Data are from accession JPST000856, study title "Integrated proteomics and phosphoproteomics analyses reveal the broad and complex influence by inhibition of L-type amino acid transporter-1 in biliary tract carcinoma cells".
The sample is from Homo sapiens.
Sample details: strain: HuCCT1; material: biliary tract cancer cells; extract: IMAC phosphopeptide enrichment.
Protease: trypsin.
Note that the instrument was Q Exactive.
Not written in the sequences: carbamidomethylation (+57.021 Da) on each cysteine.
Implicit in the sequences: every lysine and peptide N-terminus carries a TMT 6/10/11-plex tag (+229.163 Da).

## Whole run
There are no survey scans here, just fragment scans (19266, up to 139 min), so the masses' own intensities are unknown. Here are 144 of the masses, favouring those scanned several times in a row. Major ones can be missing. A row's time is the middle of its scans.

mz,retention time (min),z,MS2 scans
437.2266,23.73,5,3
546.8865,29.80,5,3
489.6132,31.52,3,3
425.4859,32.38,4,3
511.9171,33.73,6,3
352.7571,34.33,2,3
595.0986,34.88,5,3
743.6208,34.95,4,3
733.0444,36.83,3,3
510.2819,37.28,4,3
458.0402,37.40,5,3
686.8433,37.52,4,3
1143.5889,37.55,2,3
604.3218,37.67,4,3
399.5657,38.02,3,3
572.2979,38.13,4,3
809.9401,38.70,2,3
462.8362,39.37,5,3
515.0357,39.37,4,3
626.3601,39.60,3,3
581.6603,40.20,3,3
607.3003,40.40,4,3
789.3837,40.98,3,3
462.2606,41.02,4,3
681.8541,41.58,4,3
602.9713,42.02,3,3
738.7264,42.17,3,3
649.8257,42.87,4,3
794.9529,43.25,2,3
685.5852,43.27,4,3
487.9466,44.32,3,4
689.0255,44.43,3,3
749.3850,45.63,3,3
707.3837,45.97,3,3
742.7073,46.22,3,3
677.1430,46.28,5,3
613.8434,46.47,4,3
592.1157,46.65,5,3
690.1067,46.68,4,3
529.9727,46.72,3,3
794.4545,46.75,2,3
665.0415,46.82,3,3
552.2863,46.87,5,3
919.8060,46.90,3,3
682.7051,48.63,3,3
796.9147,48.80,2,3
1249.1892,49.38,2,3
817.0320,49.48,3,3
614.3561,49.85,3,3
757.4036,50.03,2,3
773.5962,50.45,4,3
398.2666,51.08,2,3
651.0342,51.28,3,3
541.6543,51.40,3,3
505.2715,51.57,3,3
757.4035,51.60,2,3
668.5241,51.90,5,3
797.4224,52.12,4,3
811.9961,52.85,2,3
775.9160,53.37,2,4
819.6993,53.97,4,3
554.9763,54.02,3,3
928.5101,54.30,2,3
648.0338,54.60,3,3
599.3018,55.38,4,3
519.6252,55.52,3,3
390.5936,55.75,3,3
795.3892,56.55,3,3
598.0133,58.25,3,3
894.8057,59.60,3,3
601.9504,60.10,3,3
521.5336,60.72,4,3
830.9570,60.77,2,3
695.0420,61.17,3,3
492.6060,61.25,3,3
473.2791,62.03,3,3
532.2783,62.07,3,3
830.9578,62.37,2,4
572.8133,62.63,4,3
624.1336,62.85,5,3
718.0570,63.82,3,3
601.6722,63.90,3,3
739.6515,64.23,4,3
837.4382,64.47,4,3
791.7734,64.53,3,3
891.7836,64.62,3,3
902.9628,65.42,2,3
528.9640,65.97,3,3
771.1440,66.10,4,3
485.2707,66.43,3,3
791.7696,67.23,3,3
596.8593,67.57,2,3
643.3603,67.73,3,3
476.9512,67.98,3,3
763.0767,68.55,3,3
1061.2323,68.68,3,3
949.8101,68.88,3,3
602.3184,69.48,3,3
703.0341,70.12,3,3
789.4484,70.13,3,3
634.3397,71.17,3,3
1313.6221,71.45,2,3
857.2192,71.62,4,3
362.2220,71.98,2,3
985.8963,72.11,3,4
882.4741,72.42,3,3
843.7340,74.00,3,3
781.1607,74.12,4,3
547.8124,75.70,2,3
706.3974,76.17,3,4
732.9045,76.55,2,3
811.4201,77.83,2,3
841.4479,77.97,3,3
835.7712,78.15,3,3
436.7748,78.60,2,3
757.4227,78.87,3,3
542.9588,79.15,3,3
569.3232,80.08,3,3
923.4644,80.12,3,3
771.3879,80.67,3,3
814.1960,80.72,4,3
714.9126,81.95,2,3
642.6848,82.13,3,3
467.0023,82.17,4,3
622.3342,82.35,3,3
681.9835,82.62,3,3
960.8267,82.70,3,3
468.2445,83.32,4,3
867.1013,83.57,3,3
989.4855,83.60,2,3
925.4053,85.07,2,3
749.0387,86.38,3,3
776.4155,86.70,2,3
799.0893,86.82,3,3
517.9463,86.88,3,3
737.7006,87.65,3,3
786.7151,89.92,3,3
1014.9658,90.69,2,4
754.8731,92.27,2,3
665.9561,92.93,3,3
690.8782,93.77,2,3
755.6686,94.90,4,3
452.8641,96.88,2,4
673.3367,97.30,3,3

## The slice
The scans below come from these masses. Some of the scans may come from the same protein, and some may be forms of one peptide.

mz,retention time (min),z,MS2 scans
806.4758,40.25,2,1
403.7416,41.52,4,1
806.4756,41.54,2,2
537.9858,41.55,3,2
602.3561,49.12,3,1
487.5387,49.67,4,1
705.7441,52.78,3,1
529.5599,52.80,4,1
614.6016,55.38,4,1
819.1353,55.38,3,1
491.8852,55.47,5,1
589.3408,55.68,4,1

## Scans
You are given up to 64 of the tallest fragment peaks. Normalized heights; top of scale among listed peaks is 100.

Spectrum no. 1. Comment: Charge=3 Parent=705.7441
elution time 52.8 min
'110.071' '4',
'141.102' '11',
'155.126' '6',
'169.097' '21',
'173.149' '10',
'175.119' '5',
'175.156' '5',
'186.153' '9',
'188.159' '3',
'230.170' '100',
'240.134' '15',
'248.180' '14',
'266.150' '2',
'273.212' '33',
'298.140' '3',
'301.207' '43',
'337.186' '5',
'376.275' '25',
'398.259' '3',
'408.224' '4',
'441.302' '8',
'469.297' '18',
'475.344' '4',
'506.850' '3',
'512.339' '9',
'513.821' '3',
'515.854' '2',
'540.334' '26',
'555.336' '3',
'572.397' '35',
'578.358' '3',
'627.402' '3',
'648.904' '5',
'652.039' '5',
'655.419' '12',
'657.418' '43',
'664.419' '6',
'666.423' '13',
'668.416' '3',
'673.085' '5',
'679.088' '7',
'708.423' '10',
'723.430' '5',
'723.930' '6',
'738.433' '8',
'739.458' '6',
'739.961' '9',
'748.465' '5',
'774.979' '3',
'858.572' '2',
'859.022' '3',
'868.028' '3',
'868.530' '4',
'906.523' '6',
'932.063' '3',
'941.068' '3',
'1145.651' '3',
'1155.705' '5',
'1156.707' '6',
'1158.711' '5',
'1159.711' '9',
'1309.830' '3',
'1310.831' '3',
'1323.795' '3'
Interpretation: APAAPAPAEKT[+79.9663]PVK
Reliability: 0.99
Other candidates: none
Protein: Histone H1.4 (H1-4, P10412)
Matched peaks: intact tag 230.170 | int PAA 240.134 | int PAP 266.150 | a1 273.212 | int PAE 298.140 | b1 301.207 | int PAAP 337.186 | y1 376.275 | b2 398.259 | int PAAPA 408.224 | a3 441.302 | b3 469.297 | y2 475.344 | y5-H3PO4²⁺ 506.850 | a4 512.339 | b4 540.334 | y3 572.397 | y8-H3PO4²⁺ 655.419 | prec-H3PO4³⁺ 673.085 | b6 708.423 | b11-H3PO4²⁺ 723.430 | b11-H3PO4²⁺+i 723.930 | y10-H3PO4²⁺ 739.458 | y10-H3PO4²⁺+i 739.961 | y11-H3PO4²⁺ 774.979 | y13-H3PO4²⁺ 859.022 | y8-H3PO4 1309.830 | y8-H3PO4+i 1310.831

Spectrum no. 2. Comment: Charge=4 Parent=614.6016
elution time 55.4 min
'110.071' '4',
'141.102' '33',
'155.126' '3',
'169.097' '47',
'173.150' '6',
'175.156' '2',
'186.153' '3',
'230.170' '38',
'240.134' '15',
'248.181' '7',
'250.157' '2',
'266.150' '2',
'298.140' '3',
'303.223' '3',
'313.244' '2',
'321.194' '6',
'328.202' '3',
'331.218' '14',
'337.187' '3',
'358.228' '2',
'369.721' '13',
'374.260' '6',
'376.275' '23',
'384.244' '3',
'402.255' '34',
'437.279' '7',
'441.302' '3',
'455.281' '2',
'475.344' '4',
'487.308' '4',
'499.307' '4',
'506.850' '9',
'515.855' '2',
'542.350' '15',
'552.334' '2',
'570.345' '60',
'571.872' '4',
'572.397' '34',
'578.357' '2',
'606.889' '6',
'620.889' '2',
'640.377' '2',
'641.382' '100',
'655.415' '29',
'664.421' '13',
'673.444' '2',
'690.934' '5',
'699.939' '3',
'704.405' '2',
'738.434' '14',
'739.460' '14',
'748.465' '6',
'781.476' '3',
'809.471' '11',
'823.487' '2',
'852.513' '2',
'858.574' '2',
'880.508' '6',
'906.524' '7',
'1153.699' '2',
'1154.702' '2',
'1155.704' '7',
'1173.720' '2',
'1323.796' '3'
Against scan 1, this peptide measures about 340.17 Da heavier. Recurring here: scan 1's y1, y2 and y3. Shifted by that mass: that scan's b1 to 641.382 (b5 here), b2 to 738.434 (b6 here), b3 to 809.471 (b7 here), b4 to 880.508 (b8 here).
Interpretation: TAPAAPAAPAPAEKT[+79.9663]PVK
Reliability: 0.99
Other candidates: none
Protein: Histone H1.4 (H1-4, P10412)
Matched peaks: int AP-CO 141.102 | int AP 169.097 | intact tag 230.170 | int APA 240.134 | int PAP 266.150 | int PAE 298.140 | a1 303.223 | b1 331.218 | int PAAP 337.187 | a2 374.260 | y1 376.275 | b2-H2O 384.244 | b2 402.255 | y2 475.344 | int EK 487.308 | b3 499.307 | y5-H3PO4²⁺ 506.850 | a4 542.350 | b4-H2O 552.334 | b4 570.345 | y3 572.397 | y7-H3PO4²⁺ 606.889 | b5 641.382 | y8-H3PO4²⁺ 655.415 | y9-H3PO4²⁺ 690.934 | y8²⁺ 704.405 | b6 738.434 | y10-H3PO4²⁺ 739.460 | a7 781.476 | b7 809.471 | int PAPAEK 823.487 | a8 852.513 | b8 880.508

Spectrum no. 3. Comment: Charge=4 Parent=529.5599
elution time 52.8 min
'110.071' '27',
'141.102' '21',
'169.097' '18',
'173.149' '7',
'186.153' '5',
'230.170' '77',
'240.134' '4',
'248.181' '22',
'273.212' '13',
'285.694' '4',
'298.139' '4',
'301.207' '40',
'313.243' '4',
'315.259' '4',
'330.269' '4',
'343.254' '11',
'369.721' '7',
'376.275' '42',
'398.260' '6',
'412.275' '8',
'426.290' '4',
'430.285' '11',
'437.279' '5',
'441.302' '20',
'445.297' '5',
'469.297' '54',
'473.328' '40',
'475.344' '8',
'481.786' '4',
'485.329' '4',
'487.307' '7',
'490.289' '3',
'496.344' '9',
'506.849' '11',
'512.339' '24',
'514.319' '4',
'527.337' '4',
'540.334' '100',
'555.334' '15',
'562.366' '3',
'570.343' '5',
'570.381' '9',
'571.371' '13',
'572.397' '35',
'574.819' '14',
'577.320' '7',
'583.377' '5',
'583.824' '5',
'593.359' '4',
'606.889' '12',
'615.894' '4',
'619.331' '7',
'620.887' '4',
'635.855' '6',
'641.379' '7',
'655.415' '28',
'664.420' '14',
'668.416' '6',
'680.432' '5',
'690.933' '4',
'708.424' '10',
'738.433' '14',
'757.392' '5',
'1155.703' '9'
Same neutral mass as scan 1, in a different charge state and at about the same time. Shared peaks include that scan's b1, b2, b3, b4, b6, y1, y2 and y3.
Interpretation: APAAPAPAEKT[+79.9663]PVK
Reliability: 0.99
Other candidates: none
Protein: Histone H1.4 (H1-4, P10412)
Matched peaks: int PA-CO 141.102 | int PA 169.097 | intact tag 230.170 | int PAA 240.134 | a1 273.212 | int PAE 298.139 | b1 301.207 | y1 376.275 | b2 398.260 | a3 441.302 | b3 469.297 | y2 475.344 | int EK 487.307 | y5-H3PO4²⁺ 506.849 | a4 512.339 | b4 540.334 | y6-H3PO4²⁺ 571.371 | y3 572.397 | y7-H3PO4²⁺ 606.889 | y8-H3PO4²⁺ 655.415 | a6 680.432 | y9-H3PO4²⁺ 690.933 | b6 708.424

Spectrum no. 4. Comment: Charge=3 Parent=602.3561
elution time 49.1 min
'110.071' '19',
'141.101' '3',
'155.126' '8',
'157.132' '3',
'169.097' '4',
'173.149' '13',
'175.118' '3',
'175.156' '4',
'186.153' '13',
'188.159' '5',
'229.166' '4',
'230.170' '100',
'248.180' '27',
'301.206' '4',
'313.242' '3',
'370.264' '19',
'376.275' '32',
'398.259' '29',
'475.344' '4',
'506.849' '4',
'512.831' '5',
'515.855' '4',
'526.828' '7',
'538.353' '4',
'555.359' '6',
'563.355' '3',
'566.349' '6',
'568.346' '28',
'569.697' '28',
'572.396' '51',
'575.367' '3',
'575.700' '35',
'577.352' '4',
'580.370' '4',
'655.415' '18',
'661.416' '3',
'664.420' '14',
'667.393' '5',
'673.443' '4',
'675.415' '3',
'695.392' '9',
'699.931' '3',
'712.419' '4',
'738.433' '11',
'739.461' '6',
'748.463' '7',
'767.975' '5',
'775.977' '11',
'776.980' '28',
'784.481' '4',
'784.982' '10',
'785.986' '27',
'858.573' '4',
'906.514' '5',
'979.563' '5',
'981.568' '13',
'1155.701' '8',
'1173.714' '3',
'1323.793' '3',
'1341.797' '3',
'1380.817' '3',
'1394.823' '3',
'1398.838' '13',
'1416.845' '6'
Relative to scan 1, the neutral mass is about 310.16 Da lighter. The peaks in common include that scan's y1, y2 and y3. Shifted by that mass: scan 1's b6 to 398.259 (b2 here).
Interpretation: PAPAEKT[+79.9663]PVK
Reliability: 0.99
Other candidates: none
Protein: Histone H1.4 (H1-4, P10412) (or a close relative)
Matched peaks: intact tag 230.170 | a2 370.264 | y1 376.275 | b2 398.259 | y2 475.344 | y5-H3PO4²⁺ 506.849 | b6²⁺ 526.828 | a4 538.353 | b4 566.349 | b7-H3PO4²⁺ 568.346 | prec-H3PO4³⁺ 569.697 | y3 572.396 | y8-H3PO4²⁺ 655.415 | a5 667.393 | b5 695.392

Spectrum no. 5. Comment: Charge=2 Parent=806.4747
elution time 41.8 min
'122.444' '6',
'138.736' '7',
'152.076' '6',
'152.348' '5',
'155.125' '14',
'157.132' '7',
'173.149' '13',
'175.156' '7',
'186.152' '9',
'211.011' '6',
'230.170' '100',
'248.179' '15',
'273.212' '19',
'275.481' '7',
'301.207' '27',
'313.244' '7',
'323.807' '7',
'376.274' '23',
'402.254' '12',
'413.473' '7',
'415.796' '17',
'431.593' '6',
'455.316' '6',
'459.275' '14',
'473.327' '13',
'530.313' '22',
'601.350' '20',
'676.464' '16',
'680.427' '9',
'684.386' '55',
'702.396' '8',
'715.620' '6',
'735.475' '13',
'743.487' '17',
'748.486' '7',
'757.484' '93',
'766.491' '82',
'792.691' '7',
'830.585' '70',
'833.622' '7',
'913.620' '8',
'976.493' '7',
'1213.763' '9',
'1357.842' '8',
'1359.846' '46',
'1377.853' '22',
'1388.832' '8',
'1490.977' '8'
Interpretation: ATGAAT[+79.9663]PKK
Reliability: 0.99
Other candidates: none
Protein: Histone H1.4 (H1-4, P10412)
Matched peaks: intact tag 230.170 | a1 273.212 | b1 301.207 | y1 376.274 | b2 402.254 | int PK 455.316 | b3 459.275 | b4 530.313 | b5 601.350 | b6-H3PO4 684.386 | prec-H3PO4²⁺ 757.484 | y3 830.585 | y4-H3PO4 913.620 | y8-H3PO4 1213.763

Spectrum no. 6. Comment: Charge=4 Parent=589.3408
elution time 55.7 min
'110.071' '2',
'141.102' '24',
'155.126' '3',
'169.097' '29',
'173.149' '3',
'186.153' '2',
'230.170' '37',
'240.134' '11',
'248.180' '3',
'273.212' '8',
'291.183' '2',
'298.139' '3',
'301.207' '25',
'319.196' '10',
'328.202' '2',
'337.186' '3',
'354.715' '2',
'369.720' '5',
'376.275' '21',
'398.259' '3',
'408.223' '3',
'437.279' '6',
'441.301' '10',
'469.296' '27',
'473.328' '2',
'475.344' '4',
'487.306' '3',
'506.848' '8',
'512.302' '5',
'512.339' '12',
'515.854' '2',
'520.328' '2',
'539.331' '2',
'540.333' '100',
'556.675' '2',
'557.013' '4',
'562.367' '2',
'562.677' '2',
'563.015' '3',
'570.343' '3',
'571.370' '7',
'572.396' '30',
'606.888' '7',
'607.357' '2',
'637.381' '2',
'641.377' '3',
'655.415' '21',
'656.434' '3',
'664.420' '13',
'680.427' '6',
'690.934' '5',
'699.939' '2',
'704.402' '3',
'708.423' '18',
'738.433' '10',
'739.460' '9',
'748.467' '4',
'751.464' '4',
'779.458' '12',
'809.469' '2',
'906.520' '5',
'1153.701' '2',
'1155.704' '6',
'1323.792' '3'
Relative to scan 2, this peptide measures about 101.04 Da lighter. Shared peaks include that scan's y1, y2, y3 and y8²⁺. Moved by the same mass: scan 2's b2 to 301.207 (b1 here), b3 to 398.259 (b2 here), b4 to 469.296 (b3 here), b5 to 540.333 (b4 here), b6 to 637.381 (b5 here).
Interpretation: APAAPAAPAPAEKT[+79.9663]PVK
Reliability: 0.99
Other candidates: none
Protein: Histone H1.4 (H1-4, P10412)
Matched peaks: int PA-CO 141.102 | int PA 169.097 | intact tag 230.170 | int PAA 240.134 | a1 273.212 | int PAE 298.139 | b1 301.207 | int PAAP 337.186 | y1 376.275 | b2 398.259 | int PAAPA 408.223 | a3 441.301 | b3 469.296 | y2 475.344 | int EK 487.306 | y5-H3PO4²⁺ 506.848 | a4 512.339 | b4 540.333 | y6-H3PO4²⁺ 571.370 | y3 572.396 | y7-H3PO4²⁺ 606.888 | b5 637.381 | y8-H3PO4²⁺ 655.415 | a6 680.427 | y9-H3PO4²⁺ 690.934 | y8²⁺ 704.402 | b6 708.423 | y10-H3PO4²⁺ 739.460 | a7 751.464 | b7 779.458

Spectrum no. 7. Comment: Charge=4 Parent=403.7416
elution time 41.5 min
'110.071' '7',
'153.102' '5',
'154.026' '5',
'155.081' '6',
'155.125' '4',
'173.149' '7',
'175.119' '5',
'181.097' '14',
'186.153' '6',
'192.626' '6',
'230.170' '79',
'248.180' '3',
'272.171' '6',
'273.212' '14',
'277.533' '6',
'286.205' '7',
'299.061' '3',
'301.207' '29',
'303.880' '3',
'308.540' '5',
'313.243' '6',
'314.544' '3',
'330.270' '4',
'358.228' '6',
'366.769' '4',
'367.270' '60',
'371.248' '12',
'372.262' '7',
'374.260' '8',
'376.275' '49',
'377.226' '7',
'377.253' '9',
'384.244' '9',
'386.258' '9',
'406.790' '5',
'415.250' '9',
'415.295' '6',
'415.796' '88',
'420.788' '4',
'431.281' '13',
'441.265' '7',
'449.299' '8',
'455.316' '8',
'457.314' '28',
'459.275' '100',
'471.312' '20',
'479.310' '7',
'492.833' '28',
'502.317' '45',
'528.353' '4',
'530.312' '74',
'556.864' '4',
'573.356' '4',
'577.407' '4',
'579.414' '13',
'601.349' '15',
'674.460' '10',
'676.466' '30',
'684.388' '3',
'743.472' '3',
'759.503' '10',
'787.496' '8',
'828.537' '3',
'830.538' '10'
Same neutral mass as scan 5, at another charge and at about the same time. Recurring here: scan 5's b1, b3, b4, b5 and y1.
Interpretation: ATGAAT[+79.9663]PKK
Reliability: 0.99
Other candidates: none
Protein: Histone H1.4 (H1-4, P10412)
Matched peaks: intact tag 230.170 | a1 273.212 | y3³⁺ 277.533 | b1 301.207 | y2²⁺ 367.270 | a2 374.260 | y1 376.275 | b2-H2O 384.244 | y3²⁺ 415.796 | a3 431.281 | b3-H2O 441.265 | int PK 455.316 | y4-H3PO4²⁺ 457.314 | b3 459.275 | y5-H3PO4²⁺ 492.833 | a4 502.317 | y6-H3PO4²⁺ 528.353 | b4 530.312 | y7-H3PO4²⁺ 556.864 | a5 573.356 | b5 601.349 | b6-H3PO4 684.388

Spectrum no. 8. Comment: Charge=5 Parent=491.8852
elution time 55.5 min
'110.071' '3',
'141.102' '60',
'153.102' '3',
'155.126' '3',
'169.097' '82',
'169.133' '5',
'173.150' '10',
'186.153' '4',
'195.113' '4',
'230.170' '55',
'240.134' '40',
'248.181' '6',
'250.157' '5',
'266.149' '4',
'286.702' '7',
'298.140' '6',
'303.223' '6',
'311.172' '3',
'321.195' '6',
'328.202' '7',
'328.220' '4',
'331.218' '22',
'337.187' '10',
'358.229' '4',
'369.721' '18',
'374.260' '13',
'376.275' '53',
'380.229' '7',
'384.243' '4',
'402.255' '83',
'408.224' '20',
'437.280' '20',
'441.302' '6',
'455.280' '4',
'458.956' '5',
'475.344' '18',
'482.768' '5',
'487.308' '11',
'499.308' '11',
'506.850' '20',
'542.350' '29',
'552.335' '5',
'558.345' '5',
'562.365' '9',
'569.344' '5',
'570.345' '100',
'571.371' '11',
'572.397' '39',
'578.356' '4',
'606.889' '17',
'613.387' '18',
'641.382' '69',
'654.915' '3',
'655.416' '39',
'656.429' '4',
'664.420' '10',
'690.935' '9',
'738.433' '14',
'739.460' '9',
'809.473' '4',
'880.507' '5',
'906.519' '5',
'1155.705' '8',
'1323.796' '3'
Same neutral mass as scan 2, in a different charge state and at about the same time. Shared peaks include that scan's b4, b5, b6, b7, b8, y1, y2 and y3.
Interpretation: TAPAAPAAPAPAEKT[+79.9663]PVK
Reliability: 0.99
Other candidates: none
Protein: Histone H1.4 (H1-4, P10412)
Matched peaks: int AP-CO 141.102 | int AP 169.097 | intact tag 230.170 | int APA 240.134 | int PAP 266.149 | y3²⁺ 286.702 | int PAE 298.140 | a1 303.223 | int APAA 311.172 | y4-H3PO4²⁺ 328.220 | b1 331.218 | int PAAP 337.187 | a2 374.260 | y1 376.275 | b2-H2O 384.243 | b2 402.255 | int PAAPA 408.224 | y2 475.344 | int EK 487.308 | b3 499.308 | y5-H3PO4²⁺ 506.850 | a4 542.350 | b4-H2O 552.335 | int AEK 558.345 | b4 570.345 | y6-H3PO4²⁺ 571.371 | y3 572.397 | y7-H3PO4²⁺ 606.889 | a5 613.387 | b5 641.382 | y8-H3PO4²⁺ 655.416 | y9-H3PO4²⁺ 690.935 | b6 738.433 | y10-H3PO4²⁺ 739.460 | b7 809.473 | b8 880.507

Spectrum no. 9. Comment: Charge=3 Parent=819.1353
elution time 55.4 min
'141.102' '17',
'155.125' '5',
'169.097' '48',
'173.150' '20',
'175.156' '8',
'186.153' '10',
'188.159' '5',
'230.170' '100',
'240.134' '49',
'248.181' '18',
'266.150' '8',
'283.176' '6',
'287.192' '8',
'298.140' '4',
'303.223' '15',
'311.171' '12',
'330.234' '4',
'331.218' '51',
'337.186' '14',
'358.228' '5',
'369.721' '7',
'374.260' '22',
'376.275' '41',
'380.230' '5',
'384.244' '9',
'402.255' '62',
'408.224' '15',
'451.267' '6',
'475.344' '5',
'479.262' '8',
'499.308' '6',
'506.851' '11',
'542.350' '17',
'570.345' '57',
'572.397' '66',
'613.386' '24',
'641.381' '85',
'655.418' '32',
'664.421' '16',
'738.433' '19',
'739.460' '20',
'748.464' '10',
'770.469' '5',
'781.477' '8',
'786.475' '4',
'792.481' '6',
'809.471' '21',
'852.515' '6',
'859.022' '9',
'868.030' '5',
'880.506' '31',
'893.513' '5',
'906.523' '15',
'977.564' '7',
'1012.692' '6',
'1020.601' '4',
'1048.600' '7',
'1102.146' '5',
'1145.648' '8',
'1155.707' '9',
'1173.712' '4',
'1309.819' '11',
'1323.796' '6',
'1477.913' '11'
The same neutral mass as scan 8, in a different charge state and at about the same time. Recurring here: that scan's b4, b5, b6, b7, b8, y1, y2 and y3.
Interpretation: TAPAAPAAPAPAEKT[+79.9663]PVK
Reliability: 0.99
Other candidates: none
Protein: Histone H1.4 (H1-4, P10412)
Matched peaks: int AP-CO 141.102 | int AP 169.097 | intact tag 230.170 | int APA 240.134 | int PAP 266.150 | int PAE 298.140 | a1 303.223 | int APAA 311.171 | b1 331.218 | int PAAP 337.186 | a2 374.260 | y1 376.275 | b2-H2O 384.244 | b2 402.255 | int PAAPA 408.224 | y2 475.344 | int PAAPAA 479.262 | b3 499.308 | y5-H3PO4²⁺ 506.851 | a4 542.350 | b4 570.345 | y3 572.397 | a5 613.386 | b5 641.381 | y8-H3PO4²⁺ 655.418 | b6 738.433 | y10-H3PO4²⁺ 739.460 | a7 781.477 | prec-H3PO4³⁺ 786.475 | b7 809.471 | a8 852.515 | y13-H3PO4²⁺ 859.022 | b8 880.506 | b15-H3PO4²⁺ 893.513 | b9 977.564 | y5-H3PO4 1012.692 | a10 1020.601 | b10 1048.600 | b11 1145.648 | y8-H3PO4 1309.819 | y10-H3PO4 1477.913

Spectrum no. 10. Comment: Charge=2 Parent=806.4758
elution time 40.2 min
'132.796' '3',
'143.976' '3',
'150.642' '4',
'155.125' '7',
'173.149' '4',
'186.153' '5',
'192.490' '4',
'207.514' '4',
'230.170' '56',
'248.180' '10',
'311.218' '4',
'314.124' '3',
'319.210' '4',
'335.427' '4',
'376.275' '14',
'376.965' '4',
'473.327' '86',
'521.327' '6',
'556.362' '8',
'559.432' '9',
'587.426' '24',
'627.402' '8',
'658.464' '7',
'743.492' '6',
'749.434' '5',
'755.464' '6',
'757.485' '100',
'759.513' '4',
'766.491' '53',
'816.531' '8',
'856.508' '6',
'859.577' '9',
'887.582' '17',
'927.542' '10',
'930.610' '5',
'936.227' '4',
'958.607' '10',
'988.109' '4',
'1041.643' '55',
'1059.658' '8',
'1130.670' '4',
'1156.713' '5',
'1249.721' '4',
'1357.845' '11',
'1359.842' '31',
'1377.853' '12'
Interpretation: KATGAAT[+79.9663]PK
Reliability: 0.99
Other candidates: none
Protein: Histone H1.4 (H1-4, P10412)
Matched peaks: intact tag 230.170 | y1 376.275 | y2 473.327 | b7-H3PO4²⁺ 521.327 | y3-H3PO4 556.362 | a1 559.432 | b1 587.426 | y4-H3PO4 627.402 | b2 658.464 | y6-H3PO4 755.464 | prec-H3PO4²⁺ 757.485 | b3 759.513 | b4 816.531 | y7-H3PO4 856.508 | y8-H3PO4 927.542 | a6 930.610 | b6 958.607 | b7-H3PO4 1041.643

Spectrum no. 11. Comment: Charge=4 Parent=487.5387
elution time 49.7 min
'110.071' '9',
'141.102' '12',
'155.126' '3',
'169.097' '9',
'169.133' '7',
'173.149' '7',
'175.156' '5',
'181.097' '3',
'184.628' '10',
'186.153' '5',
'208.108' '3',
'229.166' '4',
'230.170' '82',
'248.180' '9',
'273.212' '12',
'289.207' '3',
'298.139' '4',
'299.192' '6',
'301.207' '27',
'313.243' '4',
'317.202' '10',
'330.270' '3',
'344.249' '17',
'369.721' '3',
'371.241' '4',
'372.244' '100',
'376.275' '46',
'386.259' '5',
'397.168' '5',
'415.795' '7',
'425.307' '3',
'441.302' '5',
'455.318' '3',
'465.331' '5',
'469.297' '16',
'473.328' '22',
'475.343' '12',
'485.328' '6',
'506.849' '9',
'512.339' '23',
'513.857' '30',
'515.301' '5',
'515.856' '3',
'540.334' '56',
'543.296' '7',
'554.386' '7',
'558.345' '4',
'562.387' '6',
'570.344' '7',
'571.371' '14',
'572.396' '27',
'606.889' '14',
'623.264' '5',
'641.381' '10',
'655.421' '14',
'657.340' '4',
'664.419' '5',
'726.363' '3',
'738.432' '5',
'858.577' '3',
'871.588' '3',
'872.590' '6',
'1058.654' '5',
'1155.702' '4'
Compared with scan 4, this peptide measures about 142.08 Da heavier. Shared peaks include that scan's y1, y2 and y3. Moved by the same mass: that scan's b2 to 540.334 (b4 here).
Interpretation: AAPAPAEKT[+79.9663]PVK
Reliability: 0.99
Other candidates: none
Protein: Histone H1.4 (H1-4, P10412)
Matched peaks: int AP-CO 141.102 | int AP 169.097 | intact tag 230.170 | a1 273.212 | int PAE 298.139 | b1 301.207 | a2 344.249 | b2 372.244 | y1 376.275 | a3 441.302 | b3 469.297 | y2 475.343 | y5-H3PO4²⁺ 506.849 | a4 512.339 | b4 540.334 | y3-H2O 554.386 | int AEK 558.345 | y6-H3PO4²⁺ 571.371 | y3 572.396 | y7-H3PO4²⁺ 606.889

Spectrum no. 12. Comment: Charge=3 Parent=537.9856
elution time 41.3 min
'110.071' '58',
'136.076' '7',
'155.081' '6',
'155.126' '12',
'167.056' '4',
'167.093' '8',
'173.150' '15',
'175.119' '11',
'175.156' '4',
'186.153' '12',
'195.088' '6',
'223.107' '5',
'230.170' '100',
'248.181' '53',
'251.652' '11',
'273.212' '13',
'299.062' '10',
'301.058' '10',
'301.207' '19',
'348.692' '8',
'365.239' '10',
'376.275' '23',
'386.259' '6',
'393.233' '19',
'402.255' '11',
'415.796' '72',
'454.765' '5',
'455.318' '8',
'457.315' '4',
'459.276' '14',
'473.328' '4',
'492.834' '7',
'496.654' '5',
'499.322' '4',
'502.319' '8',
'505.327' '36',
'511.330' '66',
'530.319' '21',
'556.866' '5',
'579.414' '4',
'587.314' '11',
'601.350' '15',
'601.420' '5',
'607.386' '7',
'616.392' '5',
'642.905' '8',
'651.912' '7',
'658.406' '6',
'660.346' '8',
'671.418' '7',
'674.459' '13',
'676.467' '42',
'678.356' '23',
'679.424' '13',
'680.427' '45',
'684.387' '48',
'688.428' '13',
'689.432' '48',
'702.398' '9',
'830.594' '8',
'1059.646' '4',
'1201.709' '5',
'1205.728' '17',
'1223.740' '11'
Same neutral mass as scan 5, in a different charge state. Recurring here: scan 5's b1, b2, b3, b4, b5, y1 and y3.
Interpretation: ATGAAT[+79.9663]PKK
Reliability: 0.99
Other candidates: none
Protein: Histone H1.4 (H1-4, P10412)
Matched peaks: intact tag 230.170 | a1 273.212 | b1 301.207 | y1 376.275 | b2 402.255 | y3²⁺ 415.796 | y4-H3PO4²⁺ 457.315 | b3 459.276 | y5-H3PO4²⁺ 492.834 | a4 502.319 | prec-H3PO4³⁺ 505.327 | b4 530.319 | y7-H3PO4²⁺ 556.866 | b5 601.350 | y8-H3PO4²⁺ 607.386 | b6-H3PO4 684.387 | y3 830.594

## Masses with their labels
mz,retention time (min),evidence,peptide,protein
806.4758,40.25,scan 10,KATGAAT[+79.9663]PK,H1-4
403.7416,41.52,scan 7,ATGAAT[+79.9663]PKK,H1-4
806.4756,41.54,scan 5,ATGAAT[+79.9663]PKK,H1-4
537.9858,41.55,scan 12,ATGAAT[+79.9663]PKK,H1-4
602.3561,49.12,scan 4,PAPAEKT[+79.9663]PVK,H1-4 (or a close relative)
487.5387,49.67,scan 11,AAPAPAEKT[+79.9663]PVK,H1-4
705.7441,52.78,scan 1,APAAPAPAEKT[+79.9663]PVK,H1-4
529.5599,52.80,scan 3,APAAPAPAEKT[+79.9663]PVK,H1-4
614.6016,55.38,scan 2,TAPAAPAAPAPAEKT[+79.9663]PVK,H1-4
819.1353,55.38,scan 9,TAPAAPAAPAPAEKT[+79.9663]PVK,H1-4
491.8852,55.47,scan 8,TAPAAPAAPAPAEKT[+79.9663]PVK,H1-4
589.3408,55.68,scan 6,APAAPAAPAPAEKT[+79.9663]PVK,H1-4

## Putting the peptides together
- Scans 1, 2, 3, 4, 5, 6, 7, 8, 9, 10, 11 and 12: 7 peptides of Histone H1.4 (H1-4, P10412). These scans cover residues 4-21 and 140-149 of its 219 residues. 1 of the peptides could also come from a close relative.